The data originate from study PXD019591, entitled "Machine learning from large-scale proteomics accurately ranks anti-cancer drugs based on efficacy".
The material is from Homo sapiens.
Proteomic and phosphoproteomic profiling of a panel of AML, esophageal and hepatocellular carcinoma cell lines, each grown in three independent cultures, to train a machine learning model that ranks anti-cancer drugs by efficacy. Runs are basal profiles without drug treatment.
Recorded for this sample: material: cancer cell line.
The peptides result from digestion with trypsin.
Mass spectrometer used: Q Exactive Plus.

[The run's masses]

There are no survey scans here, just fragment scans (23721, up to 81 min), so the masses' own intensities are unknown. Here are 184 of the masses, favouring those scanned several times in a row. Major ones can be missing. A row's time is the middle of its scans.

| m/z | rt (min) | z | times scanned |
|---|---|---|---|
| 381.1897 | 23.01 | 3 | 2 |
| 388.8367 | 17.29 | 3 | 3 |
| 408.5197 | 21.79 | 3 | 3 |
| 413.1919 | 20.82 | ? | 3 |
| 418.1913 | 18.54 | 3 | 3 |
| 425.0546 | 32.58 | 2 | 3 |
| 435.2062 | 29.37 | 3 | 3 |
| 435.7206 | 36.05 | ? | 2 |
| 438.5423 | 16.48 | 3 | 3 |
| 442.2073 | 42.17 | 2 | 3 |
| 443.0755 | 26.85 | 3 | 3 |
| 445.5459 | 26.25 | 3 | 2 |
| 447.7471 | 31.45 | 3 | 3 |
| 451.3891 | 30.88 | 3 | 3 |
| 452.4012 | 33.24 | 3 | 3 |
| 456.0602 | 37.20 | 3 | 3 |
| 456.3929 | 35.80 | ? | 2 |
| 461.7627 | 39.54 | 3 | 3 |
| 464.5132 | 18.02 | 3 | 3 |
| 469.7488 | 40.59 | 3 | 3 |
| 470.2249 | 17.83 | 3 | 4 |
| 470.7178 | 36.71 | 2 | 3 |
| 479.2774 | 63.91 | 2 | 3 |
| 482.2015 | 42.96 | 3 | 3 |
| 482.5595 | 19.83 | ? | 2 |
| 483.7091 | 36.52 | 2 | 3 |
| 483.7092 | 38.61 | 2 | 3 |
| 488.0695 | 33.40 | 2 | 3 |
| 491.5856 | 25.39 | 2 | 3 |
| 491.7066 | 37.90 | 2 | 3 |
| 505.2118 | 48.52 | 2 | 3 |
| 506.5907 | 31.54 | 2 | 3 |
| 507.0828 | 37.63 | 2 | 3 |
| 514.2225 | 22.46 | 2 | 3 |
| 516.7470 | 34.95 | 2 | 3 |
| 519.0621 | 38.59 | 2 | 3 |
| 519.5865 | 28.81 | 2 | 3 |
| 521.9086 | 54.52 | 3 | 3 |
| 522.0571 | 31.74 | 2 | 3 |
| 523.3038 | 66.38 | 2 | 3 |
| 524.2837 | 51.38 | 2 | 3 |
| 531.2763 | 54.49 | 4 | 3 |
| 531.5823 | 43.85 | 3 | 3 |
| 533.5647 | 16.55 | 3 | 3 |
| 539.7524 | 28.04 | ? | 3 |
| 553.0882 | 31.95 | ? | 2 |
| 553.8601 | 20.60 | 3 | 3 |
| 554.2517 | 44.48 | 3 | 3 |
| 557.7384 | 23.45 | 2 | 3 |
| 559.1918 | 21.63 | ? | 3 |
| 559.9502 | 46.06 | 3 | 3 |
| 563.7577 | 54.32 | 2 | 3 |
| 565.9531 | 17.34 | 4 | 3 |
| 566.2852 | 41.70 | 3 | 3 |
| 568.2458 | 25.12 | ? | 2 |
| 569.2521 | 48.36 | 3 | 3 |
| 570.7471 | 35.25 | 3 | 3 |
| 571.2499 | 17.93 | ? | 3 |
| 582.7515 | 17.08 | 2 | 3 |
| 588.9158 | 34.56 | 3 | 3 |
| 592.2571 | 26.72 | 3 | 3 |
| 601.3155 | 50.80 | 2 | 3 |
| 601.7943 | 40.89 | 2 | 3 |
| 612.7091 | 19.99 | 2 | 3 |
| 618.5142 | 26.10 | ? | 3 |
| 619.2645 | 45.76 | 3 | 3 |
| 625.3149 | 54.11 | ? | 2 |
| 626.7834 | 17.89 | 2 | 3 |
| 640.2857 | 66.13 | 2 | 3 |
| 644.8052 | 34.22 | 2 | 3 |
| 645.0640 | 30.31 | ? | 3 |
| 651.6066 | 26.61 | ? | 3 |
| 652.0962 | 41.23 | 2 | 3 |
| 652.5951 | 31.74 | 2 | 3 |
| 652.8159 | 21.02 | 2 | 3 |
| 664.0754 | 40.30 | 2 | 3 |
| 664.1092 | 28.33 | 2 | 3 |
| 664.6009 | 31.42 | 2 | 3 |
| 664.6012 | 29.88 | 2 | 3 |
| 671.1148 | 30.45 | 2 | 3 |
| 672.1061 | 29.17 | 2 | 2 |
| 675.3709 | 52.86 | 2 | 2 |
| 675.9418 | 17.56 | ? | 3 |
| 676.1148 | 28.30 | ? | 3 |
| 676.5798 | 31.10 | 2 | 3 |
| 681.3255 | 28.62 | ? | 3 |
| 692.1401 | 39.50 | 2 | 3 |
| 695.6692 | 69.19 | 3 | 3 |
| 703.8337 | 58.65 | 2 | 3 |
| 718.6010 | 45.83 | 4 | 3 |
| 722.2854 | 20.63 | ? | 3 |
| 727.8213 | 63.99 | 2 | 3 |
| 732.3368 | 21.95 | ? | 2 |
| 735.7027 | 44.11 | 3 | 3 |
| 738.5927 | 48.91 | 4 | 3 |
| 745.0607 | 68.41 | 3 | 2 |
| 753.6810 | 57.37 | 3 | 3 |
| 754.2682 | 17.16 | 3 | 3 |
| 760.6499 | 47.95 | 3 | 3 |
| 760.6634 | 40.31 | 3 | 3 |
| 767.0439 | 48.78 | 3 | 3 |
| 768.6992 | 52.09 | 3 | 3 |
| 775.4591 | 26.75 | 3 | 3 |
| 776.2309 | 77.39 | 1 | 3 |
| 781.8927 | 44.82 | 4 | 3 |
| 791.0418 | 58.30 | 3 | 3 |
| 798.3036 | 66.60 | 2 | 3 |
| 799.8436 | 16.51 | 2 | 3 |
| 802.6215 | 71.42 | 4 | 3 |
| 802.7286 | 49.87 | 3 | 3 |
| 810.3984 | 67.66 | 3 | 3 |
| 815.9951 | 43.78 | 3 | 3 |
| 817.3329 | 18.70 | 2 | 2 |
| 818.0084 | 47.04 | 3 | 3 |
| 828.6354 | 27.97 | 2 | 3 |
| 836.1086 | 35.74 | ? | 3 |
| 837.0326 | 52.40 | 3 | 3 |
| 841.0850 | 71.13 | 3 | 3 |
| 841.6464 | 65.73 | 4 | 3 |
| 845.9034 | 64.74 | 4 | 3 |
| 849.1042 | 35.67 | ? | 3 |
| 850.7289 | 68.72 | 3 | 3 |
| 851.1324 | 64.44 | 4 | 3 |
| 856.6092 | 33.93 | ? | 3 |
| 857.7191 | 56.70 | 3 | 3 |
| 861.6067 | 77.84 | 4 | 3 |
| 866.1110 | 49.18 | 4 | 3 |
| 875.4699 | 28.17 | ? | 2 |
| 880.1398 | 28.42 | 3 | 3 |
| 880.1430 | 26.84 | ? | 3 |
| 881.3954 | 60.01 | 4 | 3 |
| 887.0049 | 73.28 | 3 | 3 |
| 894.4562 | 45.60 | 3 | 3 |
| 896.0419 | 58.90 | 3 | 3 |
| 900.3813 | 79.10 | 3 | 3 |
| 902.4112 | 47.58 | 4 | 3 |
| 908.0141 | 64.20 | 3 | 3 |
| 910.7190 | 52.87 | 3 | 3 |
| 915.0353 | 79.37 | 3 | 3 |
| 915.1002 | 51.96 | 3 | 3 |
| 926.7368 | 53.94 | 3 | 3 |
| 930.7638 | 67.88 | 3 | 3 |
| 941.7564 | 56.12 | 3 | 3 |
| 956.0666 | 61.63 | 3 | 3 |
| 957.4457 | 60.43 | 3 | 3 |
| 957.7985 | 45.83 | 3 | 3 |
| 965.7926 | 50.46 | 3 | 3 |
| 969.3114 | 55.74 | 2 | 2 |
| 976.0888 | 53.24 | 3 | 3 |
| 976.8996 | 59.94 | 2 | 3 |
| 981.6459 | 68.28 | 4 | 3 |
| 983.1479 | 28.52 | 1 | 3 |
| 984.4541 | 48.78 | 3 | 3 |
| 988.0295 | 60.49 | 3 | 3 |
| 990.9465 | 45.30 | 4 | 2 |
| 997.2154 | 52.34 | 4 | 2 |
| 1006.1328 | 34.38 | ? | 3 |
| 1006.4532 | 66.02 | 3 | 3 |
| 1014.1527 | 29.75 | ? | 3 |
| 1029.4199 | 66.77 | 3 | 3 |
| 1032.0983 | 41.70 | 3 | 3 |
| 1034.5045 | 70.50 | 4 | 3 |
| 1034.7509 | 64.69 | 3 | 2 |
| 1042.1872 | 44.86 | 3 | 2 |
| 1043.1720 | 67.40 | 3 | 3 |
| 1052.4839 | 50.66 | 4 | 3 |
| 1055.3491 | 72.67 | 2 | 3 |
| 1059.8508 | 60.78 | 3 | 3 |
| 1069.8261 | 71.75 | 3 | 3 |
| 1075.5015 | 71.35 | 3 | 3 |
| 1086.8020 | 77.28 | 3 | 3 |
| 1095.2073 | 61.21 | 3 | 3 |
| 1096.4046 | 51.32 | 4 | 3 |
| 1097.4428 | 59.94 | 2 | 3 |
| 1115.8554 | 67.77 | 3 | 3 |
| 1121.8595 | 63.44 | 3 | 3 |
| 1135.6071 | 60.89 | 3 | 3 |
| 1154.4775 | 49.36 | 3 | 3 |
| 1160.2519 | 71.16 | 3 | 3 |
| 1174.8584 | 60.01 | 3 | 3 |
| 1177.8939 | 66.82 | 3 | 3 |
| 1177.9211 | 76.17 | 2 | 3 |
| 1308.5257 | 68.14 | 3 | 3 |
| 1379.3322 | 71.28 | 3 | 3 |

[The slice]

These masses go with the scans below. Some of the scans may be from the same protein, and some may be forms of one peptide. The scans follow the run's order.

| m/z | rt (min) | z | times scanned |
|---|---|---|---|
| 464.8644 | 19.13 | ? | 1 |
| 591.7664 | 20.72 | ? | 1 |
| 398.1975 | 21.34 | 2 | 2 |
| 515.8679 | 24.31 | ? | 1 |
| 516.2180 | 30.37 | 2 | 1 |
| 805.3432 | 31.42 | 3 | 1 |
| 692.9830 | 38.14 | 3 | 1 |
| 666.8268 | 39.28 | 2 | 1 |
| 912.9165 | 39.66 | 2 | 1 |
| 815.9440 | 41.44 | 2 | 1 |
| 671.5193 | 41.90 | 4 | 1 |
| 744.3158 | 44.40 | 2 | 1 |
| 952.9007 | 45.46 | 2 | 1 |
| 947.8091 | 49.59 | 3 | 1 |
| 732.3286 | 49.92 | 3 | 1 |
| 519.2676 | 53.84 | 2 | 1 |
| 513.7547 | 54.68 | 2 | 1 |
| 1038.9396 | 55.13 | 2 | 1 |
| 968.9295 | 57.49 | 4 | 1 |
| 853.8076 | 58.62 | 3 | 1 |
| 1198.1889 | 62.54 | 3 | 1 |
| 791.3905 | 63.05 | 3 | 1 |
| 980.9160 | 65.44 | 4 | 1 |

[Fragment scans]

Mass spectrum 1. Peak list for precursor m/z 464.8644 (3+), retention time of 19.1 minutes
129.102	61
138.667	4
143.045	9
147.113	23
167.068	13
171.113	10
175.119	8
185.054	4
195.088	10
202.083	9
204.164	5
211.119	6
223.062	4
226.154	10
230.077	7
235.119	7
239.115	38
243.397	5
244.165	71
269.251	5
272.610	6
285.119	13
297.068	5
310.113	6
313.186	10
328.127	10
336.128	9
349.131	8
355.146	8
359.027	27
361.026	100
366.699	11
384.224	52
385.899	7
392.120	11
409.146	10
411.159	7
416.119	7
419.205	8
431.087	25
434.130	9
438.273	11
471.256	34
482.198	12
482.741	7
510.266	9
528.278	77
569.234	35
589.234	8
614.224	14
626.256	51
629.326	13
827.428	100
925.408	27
Candidate: NDTHPTTGSAS[Phospho]PK
Confidence: secure, 99%
From: Myeloid cell surface antigen CD33 (CD33, P20138)
Matched peaks: y1 at 147.11, y2 at 244.17, y3 at 411.16, y4 at 482.20, y5 at 569.23, y5++ at 285.12, y6 at 626.26, y9 at 925.41, b2 at 230.08, y1-H2O at 129.10, y2-H2O at 226.15, y3-H3PO4 at 313.19, y4-H3PO4 at 384.22, y5-H3PO4 at 471.26, y6-H3PO4 at 528.28, y7-H3PO4 at 629.33, y7-H2O++ at 355.15, y9-H3PO4 at 827.43, y10-H3PO4++ at 482.74, a2 at 202.08, internal TH-CO at 211.12, internal HP at 235.12, internal TH at 239.12

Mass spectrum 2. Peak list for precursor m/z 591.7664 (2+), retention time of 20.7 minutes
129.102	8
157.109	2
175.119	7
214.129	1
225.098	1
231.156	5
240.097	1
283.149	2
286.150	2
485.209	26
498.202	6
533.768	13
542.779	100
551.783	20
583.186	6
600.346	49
Candidate: RGS[Phospho]SDPTVQR
Confidence: favoured, 70%
Could also be: RGSS[Phospho]DPTVQR [outside chance, 20%]
From: Protein CLEC16A (CLEC16A, Q2KHT3)
Matched peaks, assuming the first: y1 at 175.12, y5 at 600.35, y8++ at 485.21, b2 at 214.13, b5 at 583.19, y1-H2O at 157.11, y2-NH3 at 286.15, b3-H3PO4 at 283.15, parent-H3PO4++ at 542.78

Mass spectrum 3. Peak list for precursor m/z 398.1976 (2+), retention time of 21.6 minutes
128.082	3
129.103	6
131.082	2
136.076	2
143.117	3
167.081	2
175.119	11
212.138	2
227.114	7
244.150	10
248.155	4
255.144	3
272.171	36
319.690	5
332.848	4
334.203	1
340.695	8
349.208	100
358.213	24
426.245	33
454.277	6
Candidate: unassigned

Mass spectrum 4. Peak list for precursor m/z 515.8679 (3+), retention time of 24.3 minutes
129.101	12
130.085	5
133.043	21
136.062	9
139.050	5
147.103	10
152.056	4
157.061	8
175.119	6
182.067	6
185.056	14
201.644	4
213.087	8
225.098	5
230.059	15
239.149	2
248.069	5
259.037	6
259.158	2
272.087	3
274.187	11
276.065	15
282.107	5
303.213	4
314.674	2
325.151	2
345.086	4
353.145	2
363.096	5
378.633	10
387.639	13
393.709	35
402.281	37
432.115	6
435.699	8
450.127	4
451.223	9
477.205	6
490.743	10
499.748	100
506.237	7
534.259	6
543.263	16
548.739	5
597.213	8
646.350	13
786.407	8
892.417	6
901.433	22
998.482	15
Candidate: C[Carbamidomethyl]DSSPDS[Phospho]AEDVRK
Confidence: secure, 99%
From: Alpha-2-HS-glycoprotein (AHSG, P12763, Bos taurus), a common contaminant
Matched peaks: y2 at 303.21, y3 at 402.28, y3++ at 201.64, y4++ at 259.16, y5 at 646.35, y9++ at 548.74, b2 at 276.07, b3 at 363.10, b4 at 450.13, y1-H2O at 129.10, y1-NH3 at 130.09, y5-H2O++ at 314.67, y7-H3PO4 at 786.41, y7-H3PO4++ at 393.71, y8-H3PO4 at 901.43, y8-H3PO4++ at 451.22, y9-H3PO4 at 998.48, y9-H3PO4++ at 499.75, y10-H3PO4++ at 543.26, b3-H2O at 345.09, b4-H2O at 432.12, a1 at 133.04, a2 at 248.07, internal PD at 213.09

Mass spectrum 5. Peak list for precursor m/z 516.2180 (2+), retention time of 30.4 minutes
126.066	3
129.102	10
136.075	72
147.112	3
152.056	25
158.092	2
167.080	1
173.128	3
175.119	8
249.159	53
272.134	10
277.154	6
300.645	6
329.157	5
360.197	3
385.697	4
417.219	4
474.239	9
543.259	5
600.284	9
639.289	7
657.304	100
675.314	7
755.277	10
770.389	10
Candidate: YLGGS[Phospho]GGAGGR
Confidence: secure, 99%
From: Sterile alpha motif domain-containing protein 1 (SAMD1, Q6SPF0)
Matched peaks: y1 at 175.12, y4 at 360.20, y5 at 417.22, y6 at 474.24, y9 at 755.28, b2 at 277.15, y1-NH3 at 158.09, y3-NH3 at 272.13, y7-H3PO4 at 543.26, y8-H3PO4 at 600.28, y8-H3PO4++ at 300.65, y9-H3PO4 at 657.30, y9-H3PO4++ at 329.16, y10-H3PO4 at 770.39, y10-H3PO4++ at 385.70, a2 at 249.16, Imm-Y at 136.08

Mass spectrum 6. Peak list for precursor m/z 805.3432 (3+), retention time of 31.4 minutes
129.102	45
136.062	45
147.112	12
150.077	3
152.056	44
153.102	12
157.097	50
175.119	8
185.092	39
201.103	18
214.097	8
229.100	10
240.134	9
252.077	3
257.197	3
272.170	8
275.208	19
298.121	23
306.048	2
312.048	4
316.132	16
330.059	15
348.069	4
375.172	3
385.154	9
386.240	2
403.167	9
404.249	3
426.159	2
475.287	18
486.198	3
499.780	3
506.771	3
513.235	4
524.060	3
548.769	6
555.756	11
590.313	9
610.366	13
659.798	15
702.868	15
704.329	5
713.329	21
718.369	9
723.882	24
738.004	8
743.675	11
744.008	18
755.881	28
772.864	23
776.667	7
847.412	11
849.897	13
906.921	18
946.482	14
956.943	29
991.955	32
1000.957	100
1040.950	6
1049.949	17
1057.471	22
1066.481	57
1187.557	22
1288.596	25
Candidate: SPMSTNSSVHTGS[Phospho]DVEQDAEKK
Confidence: probable, 90%
Could also be: SPMSTNSSVHT[Phospho]GSDVEQDAEKK [outside chance, 5%]
From: MYND-type zinc finger-containing chromatin reader ZMYND8 (ZMYND8, Q9ULU4)
Matched peaks, assuming the first: y1 at 147.11, y2 at 275.21, y3 at 404.25, y4 at 475.29, y5 at 590.31, y6 at 718.37, y7 at 847.41, y8 at 946.48, y19++ at 1049.95, b2 at 185.09, b3 at 316.13, b4 at 403.17, y1-H2O at 129.10, y2-H2O at 257.20, y3-H2O at 386.24, y11-H3PO4 at 1187.56, y12-H3PO4 at 1288.60, y13-H3PO4++ at 713.33, y16-H3PO4++ at 849.90, y17-H3PO4++ at 906.92, y19-H3PO4++ at 1000.96, y19-H2O++ at 1040.95, y20-H3PO4++ at 1066.48, b3-H2O at 298.12, b4-H2O at 385.15, b5-H2O at 486.20, a2 at 157.10, a4 at 375.17, internal PM at 229.10

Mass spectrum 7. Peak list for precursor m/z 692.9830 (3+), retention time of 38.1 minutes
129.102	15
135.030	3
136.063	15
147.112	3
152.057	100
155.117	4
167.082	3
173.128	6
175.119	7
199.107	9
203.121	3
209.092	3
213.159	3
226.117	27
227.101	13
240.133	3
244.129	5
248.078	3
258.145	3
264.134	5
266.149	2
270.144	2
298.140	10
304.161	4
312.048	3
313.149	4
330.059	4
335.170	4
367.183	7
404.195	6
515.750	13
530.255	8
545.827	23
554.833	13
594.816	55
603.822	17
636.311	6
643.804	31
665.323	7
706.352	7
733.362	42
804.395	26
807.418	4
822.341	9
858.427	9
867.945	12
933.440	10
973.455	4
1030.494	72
Candidate: KSSPPASS[Phospho]PQPEAPTSSWR
Confidence: uncertain, 40%
Could also be: KSS[Phospho]PPASSPQPEAPTSSWR [outside chance, 35%]; KSSPPAS[Phospho]SPQPEAPTSSWR [outside chance, 10%]; KS[Phospho]SPPASSPQPEAPTSSWR [outside chance, 5%]
From: Isoform GRK6B of G protein-coupled receptor kinase 6 (GRK6, P43250-2)
Matched peaks, assuming the first: y1 at 175.12, y5 at 636.31, y6 at 733.36, y6++ at 367.18, y7 at 804.40, y8 at 933.44, y9 at 1030.49, y9++ at 515.75, b8 at 822.34, b2-NH3 at 199.11, b5-H2O++ at 240.13, internal PPA at 266.15, internal APT at 270.14, internal PEA at 298.14

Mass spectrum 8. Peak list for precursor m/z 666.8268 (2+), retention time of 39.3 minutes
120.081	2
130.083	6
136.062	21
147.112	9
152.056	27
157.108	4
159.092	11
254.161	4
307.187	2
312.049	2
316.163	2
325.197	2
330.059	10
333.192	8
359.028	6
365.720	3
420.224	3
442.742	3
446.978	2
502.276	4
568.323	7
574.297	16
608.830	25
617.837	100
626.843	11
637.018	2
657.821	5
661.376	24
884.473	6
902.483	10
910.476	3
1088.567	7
Candidate: RPAPAVS[Phospho]PGSWK
Confidence: secure, 99%
From: Chromosome alignment-maintaining phosphoprotein 1 (CHAMP1, Q96JM3)
Matched peaks: y1 at 147.11, y2 at 333.19, y3 at 420.22, y5 at 574.30, b2 at 254.16, b3 at 325.20, y2-NH3 at 316.16, y9-H3PO4 at 910.48, b3-H2O at 307.19, b7-H3PO4 at 661.38, b10-H3PO4 at 902.48, b11-H3PO4 at 1088.57, parent-H3PO4++ at 617.84, parent-H2O++ at 657.82, Imm-W at 159.09

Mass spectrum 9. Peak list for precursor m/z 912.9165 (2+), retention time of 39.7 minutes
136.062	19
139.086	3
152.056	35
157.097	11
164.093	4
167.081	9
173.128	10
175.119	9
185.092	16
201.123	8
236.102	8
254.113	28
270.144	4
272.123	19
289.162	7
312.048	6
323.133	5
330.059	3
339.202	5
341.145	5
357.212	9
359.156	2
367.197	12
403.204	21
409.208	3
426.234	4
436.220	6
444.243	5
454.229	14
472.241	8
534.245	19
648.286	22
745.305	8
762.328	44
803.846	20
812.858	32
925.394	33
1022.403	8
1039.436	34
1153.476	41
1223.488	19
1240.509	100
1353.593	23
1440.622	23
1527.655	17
Candidate: ISPSSLSNNYNNMNNR
Confidence: secure, 99%
From: Ubiquitin carboxyl-terminal hydrolase 15 (USP15, Q9Y4E8)
Matched peaks: y1 at 175.12, y2 at 289.16, y3 at 403.20, y4 at 534.25, y5 at 648.29, y6 at 762.33, y7 at 925.39, y8 at 1039.44, y9 at 1153.48, y10 at 1240.51, y11 at 1353.59, y12 at 1440.62, y13 at 1527.66, y14++ at 812.86, b2 at 201.12, b5 at 472.24, y6-NH3 at 745.31, y8-NH3 at 1022.40, y10-NH3 at 1223.49, y14-H2O++ at 803.85, b4-H2O at 367.20, b5-H2O at 454.23, a2 at 173.13, a5 at 444.24, internal SP-CO at 157.10, internal SP-H2O at 167.08, internal SP at 185.09, internal SPS-H2O at 254.11, internal SPS at 272.12, internal SPSS at 359.16

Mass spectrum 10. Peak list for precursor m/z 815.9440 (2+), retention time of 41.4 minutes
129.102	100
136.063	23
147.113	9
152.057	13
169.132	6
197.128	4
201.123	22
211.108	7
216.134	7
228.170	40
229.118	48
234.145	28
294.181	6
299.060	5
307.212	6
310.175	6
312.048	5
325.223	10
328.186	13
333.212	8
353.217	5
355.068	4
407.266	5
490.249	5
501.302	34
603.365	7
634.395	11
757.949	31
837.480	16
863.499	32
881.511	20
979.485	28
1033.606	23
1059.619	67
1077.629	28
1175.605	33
Candidate: EVVKPVPITS[Phospho]PAVSK
Confidence: probable, 85%
Could also be: EVVKPVPIT[Phospho]SPAVSK [outside chance, 15%]
From: PDZ and LIM domain protein 5 (PDLIM5, Q96HC4)
Matched peaks, assuming the first: y1 at 147.11, y2 at 234.15, y3 at 333.21, y5 at 501.30, y9 at 979.49, y9++ at 490.25, y11 at 1175.61, b2 at 229.12, b3 at 328.19, y1-H2O at 129.10, y2-H2O at 216.13, y9-H3PO4 at 881.51, y11-H3PO4 at 1077.63, y12-H3PO4++ at 603.37, b2-H2O at 211.11, b3-H2O at 310.18, b6-H2O at 634.40, a2 at 201.12, internal PV-CO at 169.13, internal PV at 197.13, internal VK at 228.17, internal PVP at 294.18, internal VKP at 325.22, internal PVPI at 407.27

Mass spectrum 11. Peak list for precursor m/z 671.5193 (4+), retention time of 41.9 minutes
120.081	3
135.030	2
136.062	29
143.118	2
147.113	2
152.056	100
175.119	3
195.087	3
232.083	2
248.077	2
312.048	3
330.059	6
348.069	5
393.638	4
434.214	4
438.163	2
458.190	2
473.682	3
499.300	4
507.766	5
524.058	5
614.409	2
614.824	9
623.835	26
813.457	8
Candidate: HS[Phospho]GGHFTAAVQAMDC[Carbamidomethyl]ETHS[Phospho]PQVR
Confidence: uncertain, 45%
Could also be: HSGGHFT[Phospho]AAVQAMDC[Carbamidomethyl]ETHS[Phospho]PQVR [outside chance, 5%]; HS[Phospho]GGHFTAAVQAMDC[Carbamidomethyl]ET[Phospho]HSPQVR [outside chance, 5%]; another sequence or form [uncertain, 45%]
From: Dual specificity tyrosine-phosphorylation-regulated kinase 1A (DYRK1A, Q13627), if the peptide is right
Matched peaks, assuming the first: y1 at 175.12, y4 at 499.30, b8++ at 438.16, b9++ at 473.68, b5-H3PO4 at 458.19, b7-H2O++ at 393.64, Imm-F at 120.08

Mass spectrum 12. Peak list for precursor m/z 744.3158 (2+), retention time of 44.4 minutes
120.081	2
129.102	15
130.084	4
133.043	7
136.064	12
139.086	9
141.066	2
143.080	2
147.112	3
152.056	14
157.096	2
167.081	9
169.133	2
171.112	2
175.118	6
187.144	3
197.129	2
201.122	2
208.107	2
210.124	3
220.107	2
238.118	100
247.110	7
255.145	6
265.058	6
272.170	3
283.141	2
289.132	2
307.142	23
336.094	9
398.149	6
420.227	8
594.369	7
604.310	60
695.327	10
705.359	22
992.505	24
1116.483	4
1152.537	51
Candidate: S[Phospho]PAC[Carbamidomethyl]SSLTPSLC[Carbamidomethyl]K
Confidence: secure, 99%
From: Sperm-associated antigen 5 (SPAG5, Q96R06)
Matched peaks: y1 at 147.11, y2 at 307.14, y3 at 420.23, y5 at 604.31, y6 at 705.36, y9 at 992.51, y10 at 1152.54, b2 at 265.06, b3 at 336.09, y1-H2O at 129.10, y1-NH3 at 130.08, y2-H2O at 289.13, b2-H3PO4 at 167.08, b3-H3PO4 at 238.12, b4-H3PO4 at 398.15, parent-H3PO4++ at 695.33, internal SL at 201.12, Imm-C(cam) at 133.04

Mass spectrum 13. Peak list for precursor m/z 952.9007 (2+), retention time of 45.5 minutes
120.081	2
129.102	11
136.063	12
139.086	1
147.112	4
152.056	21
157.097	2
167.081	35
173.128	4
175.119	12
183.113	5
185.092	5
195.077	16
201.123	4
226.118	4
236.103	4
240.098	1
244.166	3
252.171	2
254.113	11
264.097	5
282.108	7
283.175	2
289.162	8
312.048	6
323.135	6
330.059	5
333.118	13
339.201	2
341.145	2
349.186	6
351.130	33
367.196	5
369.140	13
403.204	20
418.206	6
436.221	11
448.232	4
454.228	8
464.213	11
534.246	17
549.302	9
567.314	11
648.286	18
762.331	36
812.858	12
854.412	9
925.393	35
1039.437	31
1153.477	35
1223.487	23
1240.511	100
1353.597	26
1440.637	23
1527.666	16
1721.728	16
Against scan 9, the neutral mass is about 79.97 Da heavier. Recurring here: that scan's y7, y8, y9, y10, y11, y12, y13 and y14++.
Candidate: IS[Phospho]PSSLSNNYNNMNNR
Confidence: secure, 99%
From: Ubiquitin carboxyl-terminal hydrolase 15 (USP15, Q9Y4E8)
Matched peaks: y1 at 175.12, y2 at 289.16, y3 at 403.20, y4 at 534.25, y5 at 648.29, y6 at 762.33, y7 at 925.39, y8 at 1039.44, y9 at 1153.48, y10 at 1240.51, y11 at 1353.60, y12 at 1440.64, y13 at 1527.67, y14++ at 812.86, y10-NH3 at 1223.49, b2-H3PO4 at 183.11, b4-H3PO4 at 367.20, b5-H3PO4 at 454.23, b6-H3PO4 at 567.31, internal PS-CO at 157.10, internal PS-H2O at 167.08, internal SL-CO at 173.13, internal PS at 185.09, internal SL at 201.12

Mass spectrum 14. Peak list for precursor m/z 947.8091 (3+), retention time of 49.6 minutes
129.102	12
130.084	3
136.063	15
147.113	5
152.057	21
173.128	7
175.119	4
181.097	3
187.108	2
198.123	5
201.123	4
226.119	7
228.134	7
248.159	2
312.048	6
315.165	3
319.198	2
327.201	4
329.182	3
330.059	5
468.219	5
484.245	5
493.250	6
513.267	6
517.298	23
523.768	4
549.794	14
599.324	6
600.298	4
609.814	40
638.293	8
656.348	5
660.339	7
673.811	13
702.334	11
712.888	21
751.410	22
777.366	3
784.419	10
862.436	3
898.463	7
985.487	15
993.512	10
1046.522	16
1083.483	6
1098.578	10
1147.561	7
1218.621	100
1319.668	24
Candidate: SIS[Phospho]KDSLASNIVNLTPQNQPHPTATK
Confidence: uncertain, 50%
Could also be: SISKDS[Phospho]LASNIVNLTPQNQPHPTATK [uncertain, 40%]; S[Phospho]ISKDSLASNIVNLTPQNQPHPTATK [outside chance, 5%]
From: Calmodulin-regulated spectrin-associated protein 1 (CAMSAP1, Q5T5Y3)
Matched peaks, assuming the first: y1 at 147.11, y2 at 248.16, y3 at 319.20, y5 at 517.30, y7 at 751.41, y9 at 993.51, y11 at 1218.62, y11++ at 609.81, y12 at 1319.67, y12++ at 660.34, b2 at 201.12, y1-H2O at 129.10, y1-NH3 at 130.08, y8-NH3 at 862.44, b5-H3PO4 at 513.27, b6-H3PO4 at 600.30, b8-H3PO4 at 784.42, b10-H3PO4 at 985.49, b10-H3PO4++ at 493.25, b11-H3PO4 at 1098.58, b11-H3PO4++ at 549.79, b12-H3PO4++ at 599.32, b13-H3PO4++ at 656.35, b14-H3PO4++ at 712.89, a2 at 173.13, internal PQ-CO at 198.12, internal PQ at 226.12, internal NI at 228.13, internal SNI at 315.17, internal NIV at 327.20, internal NLT at 329.18, internal PQNQ at 468.22, internal PQNQPH at 702.33

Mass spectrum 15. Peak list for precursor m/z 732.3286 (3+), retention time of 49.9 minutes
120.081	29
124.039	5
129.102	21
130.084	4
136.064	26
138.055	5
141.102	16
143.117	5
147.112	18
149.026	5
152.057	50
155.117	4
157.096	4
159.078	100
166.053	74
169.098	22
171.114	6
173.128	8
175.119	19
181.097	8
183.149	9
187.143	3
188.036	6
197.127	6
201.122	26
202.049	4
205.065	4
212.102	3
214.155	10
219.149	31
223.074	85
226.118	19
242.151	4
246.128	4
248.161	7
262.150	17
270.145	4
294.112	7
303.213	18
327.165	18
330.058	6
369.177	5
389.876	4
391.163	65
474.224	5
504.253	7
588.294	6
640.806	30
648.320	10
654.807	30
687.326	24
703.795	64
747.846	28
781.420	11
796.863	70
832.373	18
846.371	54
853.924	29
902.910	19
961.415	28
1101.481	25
Candidate: LSS[Phospho]ESHHGGSPIHWVLPAGM[Oxidation]
Confidence: uncertain, 45%
Could also be: LSSES[Phospho]HHGGSPIHWVLPAGM[Oxidation] [outside chance, 35%]; LSSESHHGGS[Phospho]PIHWVLPAGM[Oxidation] [outside chance, 15%]
From: YTH domain-containing protein 1 (YTHDC1, Q96MU7)
Matched peaks, assuming the first: y1 at 166.05, y2 at 223.07, y3 at 294.11, y4 at 391.16, y5 at 504.25, b2 at 201.12, b13++ at 703.80, b15++ at 846.37, b16++ at 902.91, y2-H2O at 205.07, y4-CH4SO at 327.17, b3-H3PO4 at 270.15, b10-H3PO4 at 961.42, b13-H3PO4++ at 654.81, b14-H3PO4++ at 747.85, b16-H3PO4++ at 853.92, a2 at 173.13, internal PA-CO at 141.10, internal PA at 169.10, internal PAG at 226.12

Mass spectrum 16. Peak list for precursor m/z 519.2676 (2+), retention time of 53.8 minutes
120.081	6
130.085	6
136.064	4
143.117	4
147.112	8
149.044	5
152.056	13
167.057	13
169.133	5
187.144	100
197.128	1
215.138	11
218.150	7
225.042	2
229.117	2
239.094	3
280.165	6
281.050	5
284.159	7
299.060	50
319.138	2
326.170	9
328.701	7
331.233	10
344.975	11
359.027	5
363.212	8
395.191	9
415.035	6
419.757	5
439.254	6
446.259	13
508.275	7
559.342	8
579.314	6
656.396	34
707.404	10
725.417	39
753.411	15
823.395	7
Candidate: not identified

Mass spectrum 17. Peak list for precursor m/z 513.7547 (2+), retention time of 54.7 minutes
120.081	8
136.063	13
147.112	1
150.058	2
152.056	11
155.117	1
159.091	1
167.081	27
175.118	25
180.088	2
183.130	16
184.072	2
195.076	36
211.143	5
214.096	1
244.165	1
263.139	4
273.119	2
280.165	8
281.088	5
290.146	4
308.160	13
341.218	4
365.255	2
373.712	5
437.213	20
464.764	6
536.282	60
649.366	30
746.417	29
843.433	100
Candidate: IS[Phospho]PIVFDR
Confidence: secure, 99%
From: YTH domain-containing protein 1 (YTHDC1, Q96MU7)
Matched peaks: y1 at 175.12, y2 at 290.15, y3 at 437.21, y4 at 536.28, y5 at 649.37, y6 at 746.42, y6++ at 373.71, b2 at 281.09, y2-NH3 at 273.12, b3-H3PO4 at 280.17, parent-H3PO4++ at 464.76, internal PI at 211.14, Imm-F at 120.08

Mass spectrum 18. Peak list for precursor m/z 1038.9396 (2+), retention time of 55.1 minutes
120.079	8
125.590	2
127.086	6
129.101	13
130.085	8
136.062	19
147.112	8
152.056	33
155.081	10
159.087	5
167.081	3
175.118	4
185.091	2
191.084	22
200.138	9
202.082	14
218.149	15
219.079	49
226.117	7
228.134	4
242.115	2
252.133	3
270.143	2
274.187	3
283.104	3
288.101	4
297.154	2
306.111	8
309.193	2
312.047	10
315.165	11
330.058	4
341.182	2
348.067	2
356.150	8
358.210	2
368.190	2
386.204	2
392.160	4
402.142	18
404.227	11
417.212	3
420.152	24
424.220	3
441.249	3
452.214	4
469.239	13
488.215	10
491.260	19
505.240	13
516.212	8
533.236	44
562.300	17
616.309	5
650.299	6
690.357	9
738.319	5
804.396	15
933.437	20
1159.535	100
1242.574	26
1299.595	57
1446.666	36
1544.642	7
Candidate: M[Oxidation]ASNIFGT[Phospho]PEENQASWAK
Confidence: secure, 99%
From: Jupiter microtubule associated homolog 1 (JPT1, Q9UK76)
Matched peaks: y1 at 147.11, y2 at 218.15, y3 at 404.23, y4 at 491.26, y5 at 562.30, y6 at 690.36, y7 at 804.40, y8 at 933.44, y10 at 1159.54, y13 at 1544.64, b2 at 219.08, b3 at 306.11, b4 at 420.15, b5 at 533.24, y1-H2O at 129.10, y1-NH3 at 130.09, y2-H2O at 200.14, y11-H3PO4 at 1242.57, y12-H3PO4 at 1299.60, y12-H3PO4++ at 650.30, y13-H3PO4 at 1446.67, b2-CH4SO at 155.08, b3-CH4SO at 242.12, b3-H2O at 288.10, b4-H2O at 402.14, b5-CH4SO at 469.24, b5-NH3 at 516.21, b6-CH4SO at 616.31, a2 at 191.08, a4 at 392.16, a5 at 505.24, internal SN at 202.08, internal NI at 228.13, internal SNI-H2O at 297.15, internal SNI at 315.17, internal ASNI at 386.20, Imm-F at 120.08

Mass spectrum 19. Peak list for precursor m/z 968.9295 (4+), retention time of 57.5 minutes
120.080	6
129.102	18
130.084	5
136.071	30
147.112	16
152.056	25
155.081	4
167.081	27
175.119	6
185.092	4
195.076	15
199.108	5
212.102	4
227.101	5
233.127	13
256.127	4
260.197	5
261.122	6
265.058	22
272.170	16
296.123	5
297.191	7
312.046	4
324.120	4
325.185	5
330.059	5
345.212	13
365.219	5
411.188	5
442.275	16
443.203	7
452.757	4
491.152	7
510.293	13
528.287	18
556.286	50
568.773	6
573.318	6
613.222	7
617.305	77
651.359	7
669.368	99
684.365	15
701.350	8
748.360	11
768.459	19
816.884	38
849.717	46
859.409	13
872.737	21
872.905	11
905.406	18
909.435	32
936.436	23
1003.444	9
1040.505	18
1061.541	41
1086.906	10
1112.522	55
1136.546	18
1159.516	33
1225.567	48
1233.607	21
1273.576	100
Candidate: SFAHLLPS[Phospho]PEPS[Phospho]PEGSYVGQHSQGLGGHYADSYLK
Confidence: probable, 90%
From: Isoform 2 of Ribonucleoprotein PTB-binding 1 (RAVER1, Q8IY67-2)
Matched peaks: y1 at 147.11, y2 at 260.20, y4 at 510.29, y7 at 859.41, y14++ at 748.36, y15++ at 816.88, y17++ at 909.44, y19++ at 1040.51, y21++ at 1112.52, y23++ at 1225.57, y25+++ at 905.41, b4 at 443.20, b5 at 556.29, b6 at 669.37, b10 at 1159.52, y1-H2O at 129.10, y1-NH3 at 130.08, b6-H2O at 651.36, b10-H3PO4 at 1061.54, internal PE-CO at 199.11, internal PE at 227.10, internal PS[Phospho] at 265.06, internal PS[Phospho]PE at 491.15, Imm-F at 120.08

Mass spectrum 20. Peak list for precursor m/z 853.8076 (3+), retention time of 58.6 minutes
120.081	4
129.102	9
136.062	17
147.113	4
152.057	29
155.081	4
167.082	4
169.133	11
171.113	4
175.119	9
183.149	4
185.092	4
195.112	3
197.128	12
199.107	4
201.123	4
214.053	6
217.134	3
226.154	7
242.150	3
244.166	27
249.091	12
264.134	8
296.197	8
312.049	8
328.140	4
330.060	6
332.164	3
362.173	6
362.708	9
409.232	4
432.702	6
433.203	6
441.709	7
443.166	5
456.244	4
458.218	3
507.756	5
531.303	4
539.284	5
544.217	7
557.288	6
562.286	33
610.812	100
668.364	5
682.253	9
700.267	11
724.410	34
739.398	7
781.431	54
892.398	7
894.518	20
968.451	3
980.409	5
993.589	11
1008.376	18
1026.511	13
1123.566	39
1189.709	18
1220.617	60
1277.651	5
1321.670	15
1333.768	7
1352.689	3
Candidate: AT[Phospho]PTKAPAPVVLGSPVVLGPPVGQAR
Confidence: favoured, 75%
Could also be: ATPT[Phospho]KAPAPVVLGSPVVLGPPVGQAR [outside chance, 15%]
From: Zinc finger protein 574 (ZNF574, Q6ZN55)
Matched peaks, assuming the first: y1 at 175.12, y7 at 724.41, y7++ at 362.71, y8 at 781.43, y9 at 894.52, y10 at 993.59, y12 at 1189.71, y14 at 1333.77, b9++ at 458.22, b10++ at 507.76, b11++ at 557.29, b2-H3PO4 at 155.08, b9-H3PO4++ at 409.23, b14-H2O at 1352.69, internal PVV at 296.20

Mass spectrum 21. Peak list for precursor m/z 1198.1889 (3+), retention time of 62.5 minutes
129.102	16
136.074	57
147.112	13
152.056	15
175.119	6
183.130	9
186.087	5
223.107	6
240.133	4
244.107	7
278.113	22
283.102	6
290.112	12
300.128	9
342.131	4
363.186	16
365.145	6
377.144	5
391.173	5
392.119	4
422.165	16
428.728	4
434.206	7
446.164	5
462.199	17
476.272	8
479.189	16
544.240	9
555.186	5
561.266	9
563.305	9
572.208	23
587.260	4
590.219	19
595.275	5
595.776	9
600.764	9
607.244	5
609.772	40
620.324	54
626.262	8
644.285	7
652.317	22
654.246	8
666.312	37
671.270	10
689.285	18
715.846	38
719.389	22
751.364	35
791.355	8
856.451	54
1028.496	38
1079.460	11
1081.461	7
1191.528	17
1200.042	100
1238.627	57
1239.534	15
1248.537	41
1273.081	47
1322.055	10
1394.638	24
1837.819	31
Candidate: GSYNGQVGWFPSNYVTEEGDS[Phospho]PLGDHVGSLSEK
Confidence: favoured, 75%
Could also be: GSYNGQVGWFPSNYVT[Phospho]EEGDSPLGDHVGSLSEK [outside chance, 5%]; GSYNGQVGWFPS[Phospho]NYVTEEGDSPLGDHVGSLSEK [outside chance, 5%]
From: SH2/SH3 adapter protein NCK1 (NCK1, P16333)
Matched peaks, assuming the first: y1 at 147.11, y3 at 363.19, y4 at 476.27, y5 at 563.31, y6 at 620.32, y7 at 719.39, y8 at 856.45, y8++ at 428.73, y10 at 1028.50, y12 at 1238.63, b4 at 422.17, b5 at 479.19, b6 at 607.24, y1-H2O at 129.10, y23-H3PO4++ at 1200.04, b3-H2O at 290.11, b6-NH3 at 590.22, b7-NH3 at 689.29, b10-NH3 at 1079.46, internal GQ at 186.09, internal GW at 244.11, internal YN at 278.11, internal NGQ at 300.13, internal SYN at 365.15, internal GWF at 391.17, internal PSNY at 462.20, internal PSNYV at 561.27, Imm-Y at 136.07

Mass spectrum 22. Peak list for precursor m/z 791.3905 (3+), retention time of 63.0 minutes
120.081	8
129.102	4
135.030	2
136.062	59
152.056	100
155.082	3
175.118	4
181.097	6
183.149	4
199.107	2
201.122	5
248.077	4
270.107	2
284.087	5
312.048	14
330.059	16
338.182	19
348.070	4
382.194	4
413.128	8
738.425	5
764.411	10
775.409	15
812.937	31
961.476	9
Candidate: DSGPLPT[Phospho]PPGVSLLGEPPKDYR
Confidence: favoured, 65%
Could also be: DS[Phospho]GPLPTPPGVSLLGEPPKDYR [outside chance, 20%]
From: Isoform 2 of Ribonucleoprotein PTB-binding 1 (RAVER1, Q8IY67-2)
Matched peaks, assuming the first: y1 at 175.12, y2 at 338.18, y6 at 775.41, y8 at 961.48, y14++ at 764.41, y15++ at 812.94

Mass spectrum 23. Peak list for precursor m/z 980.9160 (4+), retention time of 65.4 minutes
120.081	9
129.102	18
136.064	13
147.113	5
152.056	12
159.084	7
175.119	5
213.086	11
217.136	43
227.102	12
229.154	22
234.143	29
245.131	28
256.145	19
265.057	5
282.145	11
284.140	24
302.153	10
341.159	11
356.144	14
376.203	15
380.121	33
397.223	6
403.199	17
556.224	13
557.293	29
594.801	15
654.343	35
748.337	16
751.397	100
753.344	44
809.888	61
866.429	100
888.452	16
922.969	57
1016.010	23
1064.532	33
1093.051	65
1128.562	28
Candidate: MLGTPEEAES[Phospho]S[Phospho]EDEAGPWILLSDDKGDHPPPPESK
Confidence: favoured, 80%
Could also be: MLGT[Phospho]PEEAES[Phospho]SEDEAGPWILLSDDKGDHPPPPESK [outside chance, 10%]; MLGT[Phospho]PEEAESS[Phospho]EDEAGPWILLSDDKGDHPPPPESK [outside chance, 10%]
From: Rab-interacting lysosomal protein (RILP, Q96NA2)
Matched peaks, assuming the first: y1 at 147.11, y2 at 234.14, y5 at 557.29, y6 at 654.34, y7 at 751.40, y7++ at 376.20, y8 at 888.45, y11++ at 594.80, y14++ at 753.34, y15++ at 809.89, y16++ at 866.43, y17++ at 922.97, y18++ at 1016.01, y19++ at 1064.53, y20++ at 1093.05, y21++ at 1128.56, b2 at 245.13, b3 at 302.15, b4 at 403.20, y1-H2O at 129.10, b3-H2O at 284.14, a2 at 217.14, internal PE at 227.10, internal GPW at 341.16, internal PEE at 356.14, internal PWI at 397.22, internal PEEAE at 556.22

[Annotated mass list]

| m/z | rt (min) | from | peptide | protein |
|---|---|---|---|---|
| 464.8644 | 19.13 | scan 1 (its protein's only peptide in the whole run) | NDTHPTTGSAS[Phospho]PK | CD33 (rests on one peptide) |
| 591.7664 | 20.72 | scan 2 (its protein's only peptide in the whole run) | RGS[Phospho]SDPTVQR (site uncertain) | CLEC16A (rests on one peptide) |
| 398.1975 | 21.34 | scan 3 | not assigned | - |
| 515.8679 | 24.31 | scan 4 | C[Carbamidomethyl]DSSPDS[Phospho]AEDVRK | AHSG of Bos taurus, a contaminant |
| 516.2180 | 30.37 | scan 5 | YLGGS[Phospho]GGAGGR | SAMD1 |
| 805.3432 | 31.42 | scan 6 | SPMSTNSSVHTGS[Phospho]DVEQDAEKK (site uncertain) | ZMYND8 |
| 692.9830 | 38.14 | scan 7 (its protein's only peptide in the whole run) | KSSPPASS[Phospho]PQPEAPTSSWR (site uncertain) | GRK6 (rests on one peptide) |
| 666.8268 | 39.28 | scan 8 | RPAPAVS[Phospho]PGSWK | CHAMP1 |
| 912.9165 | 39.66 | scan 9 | ISPSSLSNNYNNMNNR | USP15 |
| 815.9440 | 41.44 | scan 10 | EVVKPVPITS[Phospho]PAVSK (site uncertain) | PDLIM5 |
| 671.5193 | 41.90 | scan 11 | HS[Phospho]GGHFTAAVQAMDC[Carbamidomethyl]ETHS[Phospho]PQVR (only a guess) | DYRK1A, if the peptide is right |
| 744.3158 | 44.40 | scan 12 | S[Phospho]PAC[Carbamidomethyl]SSLTPSLC[Carbamidomethyl]K | SPAG5 |
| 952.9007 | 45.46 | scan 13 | IS[Phospho]PSSLSNNYNNMNNR | USP15 |
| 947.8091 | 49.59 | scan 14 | SIS[Phospho]KDSLASNIVNLTPQNQPHPTATK (site uncertain) | CAMSAP1 |
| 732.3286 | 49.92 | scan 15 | LSS[Phospho]ESHHGGSPIHWVLPAGM[Oxidation] (site uncertain) | YTHDC1 |
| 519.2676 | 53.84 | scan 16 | not assigned | - |
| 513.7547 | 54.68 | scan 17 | IS[Phospho]PIVFDR | YTHDC1 |
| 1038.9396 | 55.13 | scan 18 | M[Oxidation]ASNIFGT[Phospho]PEENQASWAK | JPT1 |
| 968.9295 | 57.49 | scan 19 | SFAHLLPS[Phospho]PEPS[Phospho]PEGSYVGQHSQGLGGHYADSYLK | RAVER1 |
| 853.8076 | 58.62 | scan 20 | AT[Phospho]PTKAPAPVVLGSPVVLGPPVGQAR (site uncertain) | ZNF574 |
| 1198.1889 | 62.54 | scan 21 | GSYNGQVGWFPSNYVTEEGDS[Phospho]PLGDHVGSLSEK (site uncertain) | NCK1 |
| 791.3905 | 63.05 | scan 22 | DSGPLPT[Phospho]PPGVSLLGEPPKDYR (site uncertain) | RAVER1 |
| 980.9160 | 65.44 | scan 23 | MLGTPEEAES[Phospho]S[Phospho]EDEAGPWILLSDDKGDHPPPPESK (site uncertain) | RILP |

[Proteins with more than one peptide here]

- Scans 15 and 17: 2 peptides of YTH domain-containing protein 1 (YTHDC1, Q96MU7). These scans cover residues 307-314 and 415-434 of its 727 residues.
- Scans 19 and 22: 2 peptides of Isoform 2 of Ribonucleoprotein PTB-binding 1 (RAVER1, Q8IY67-2). These scans cover residues 482-503 and 700-734 of its 739 residues.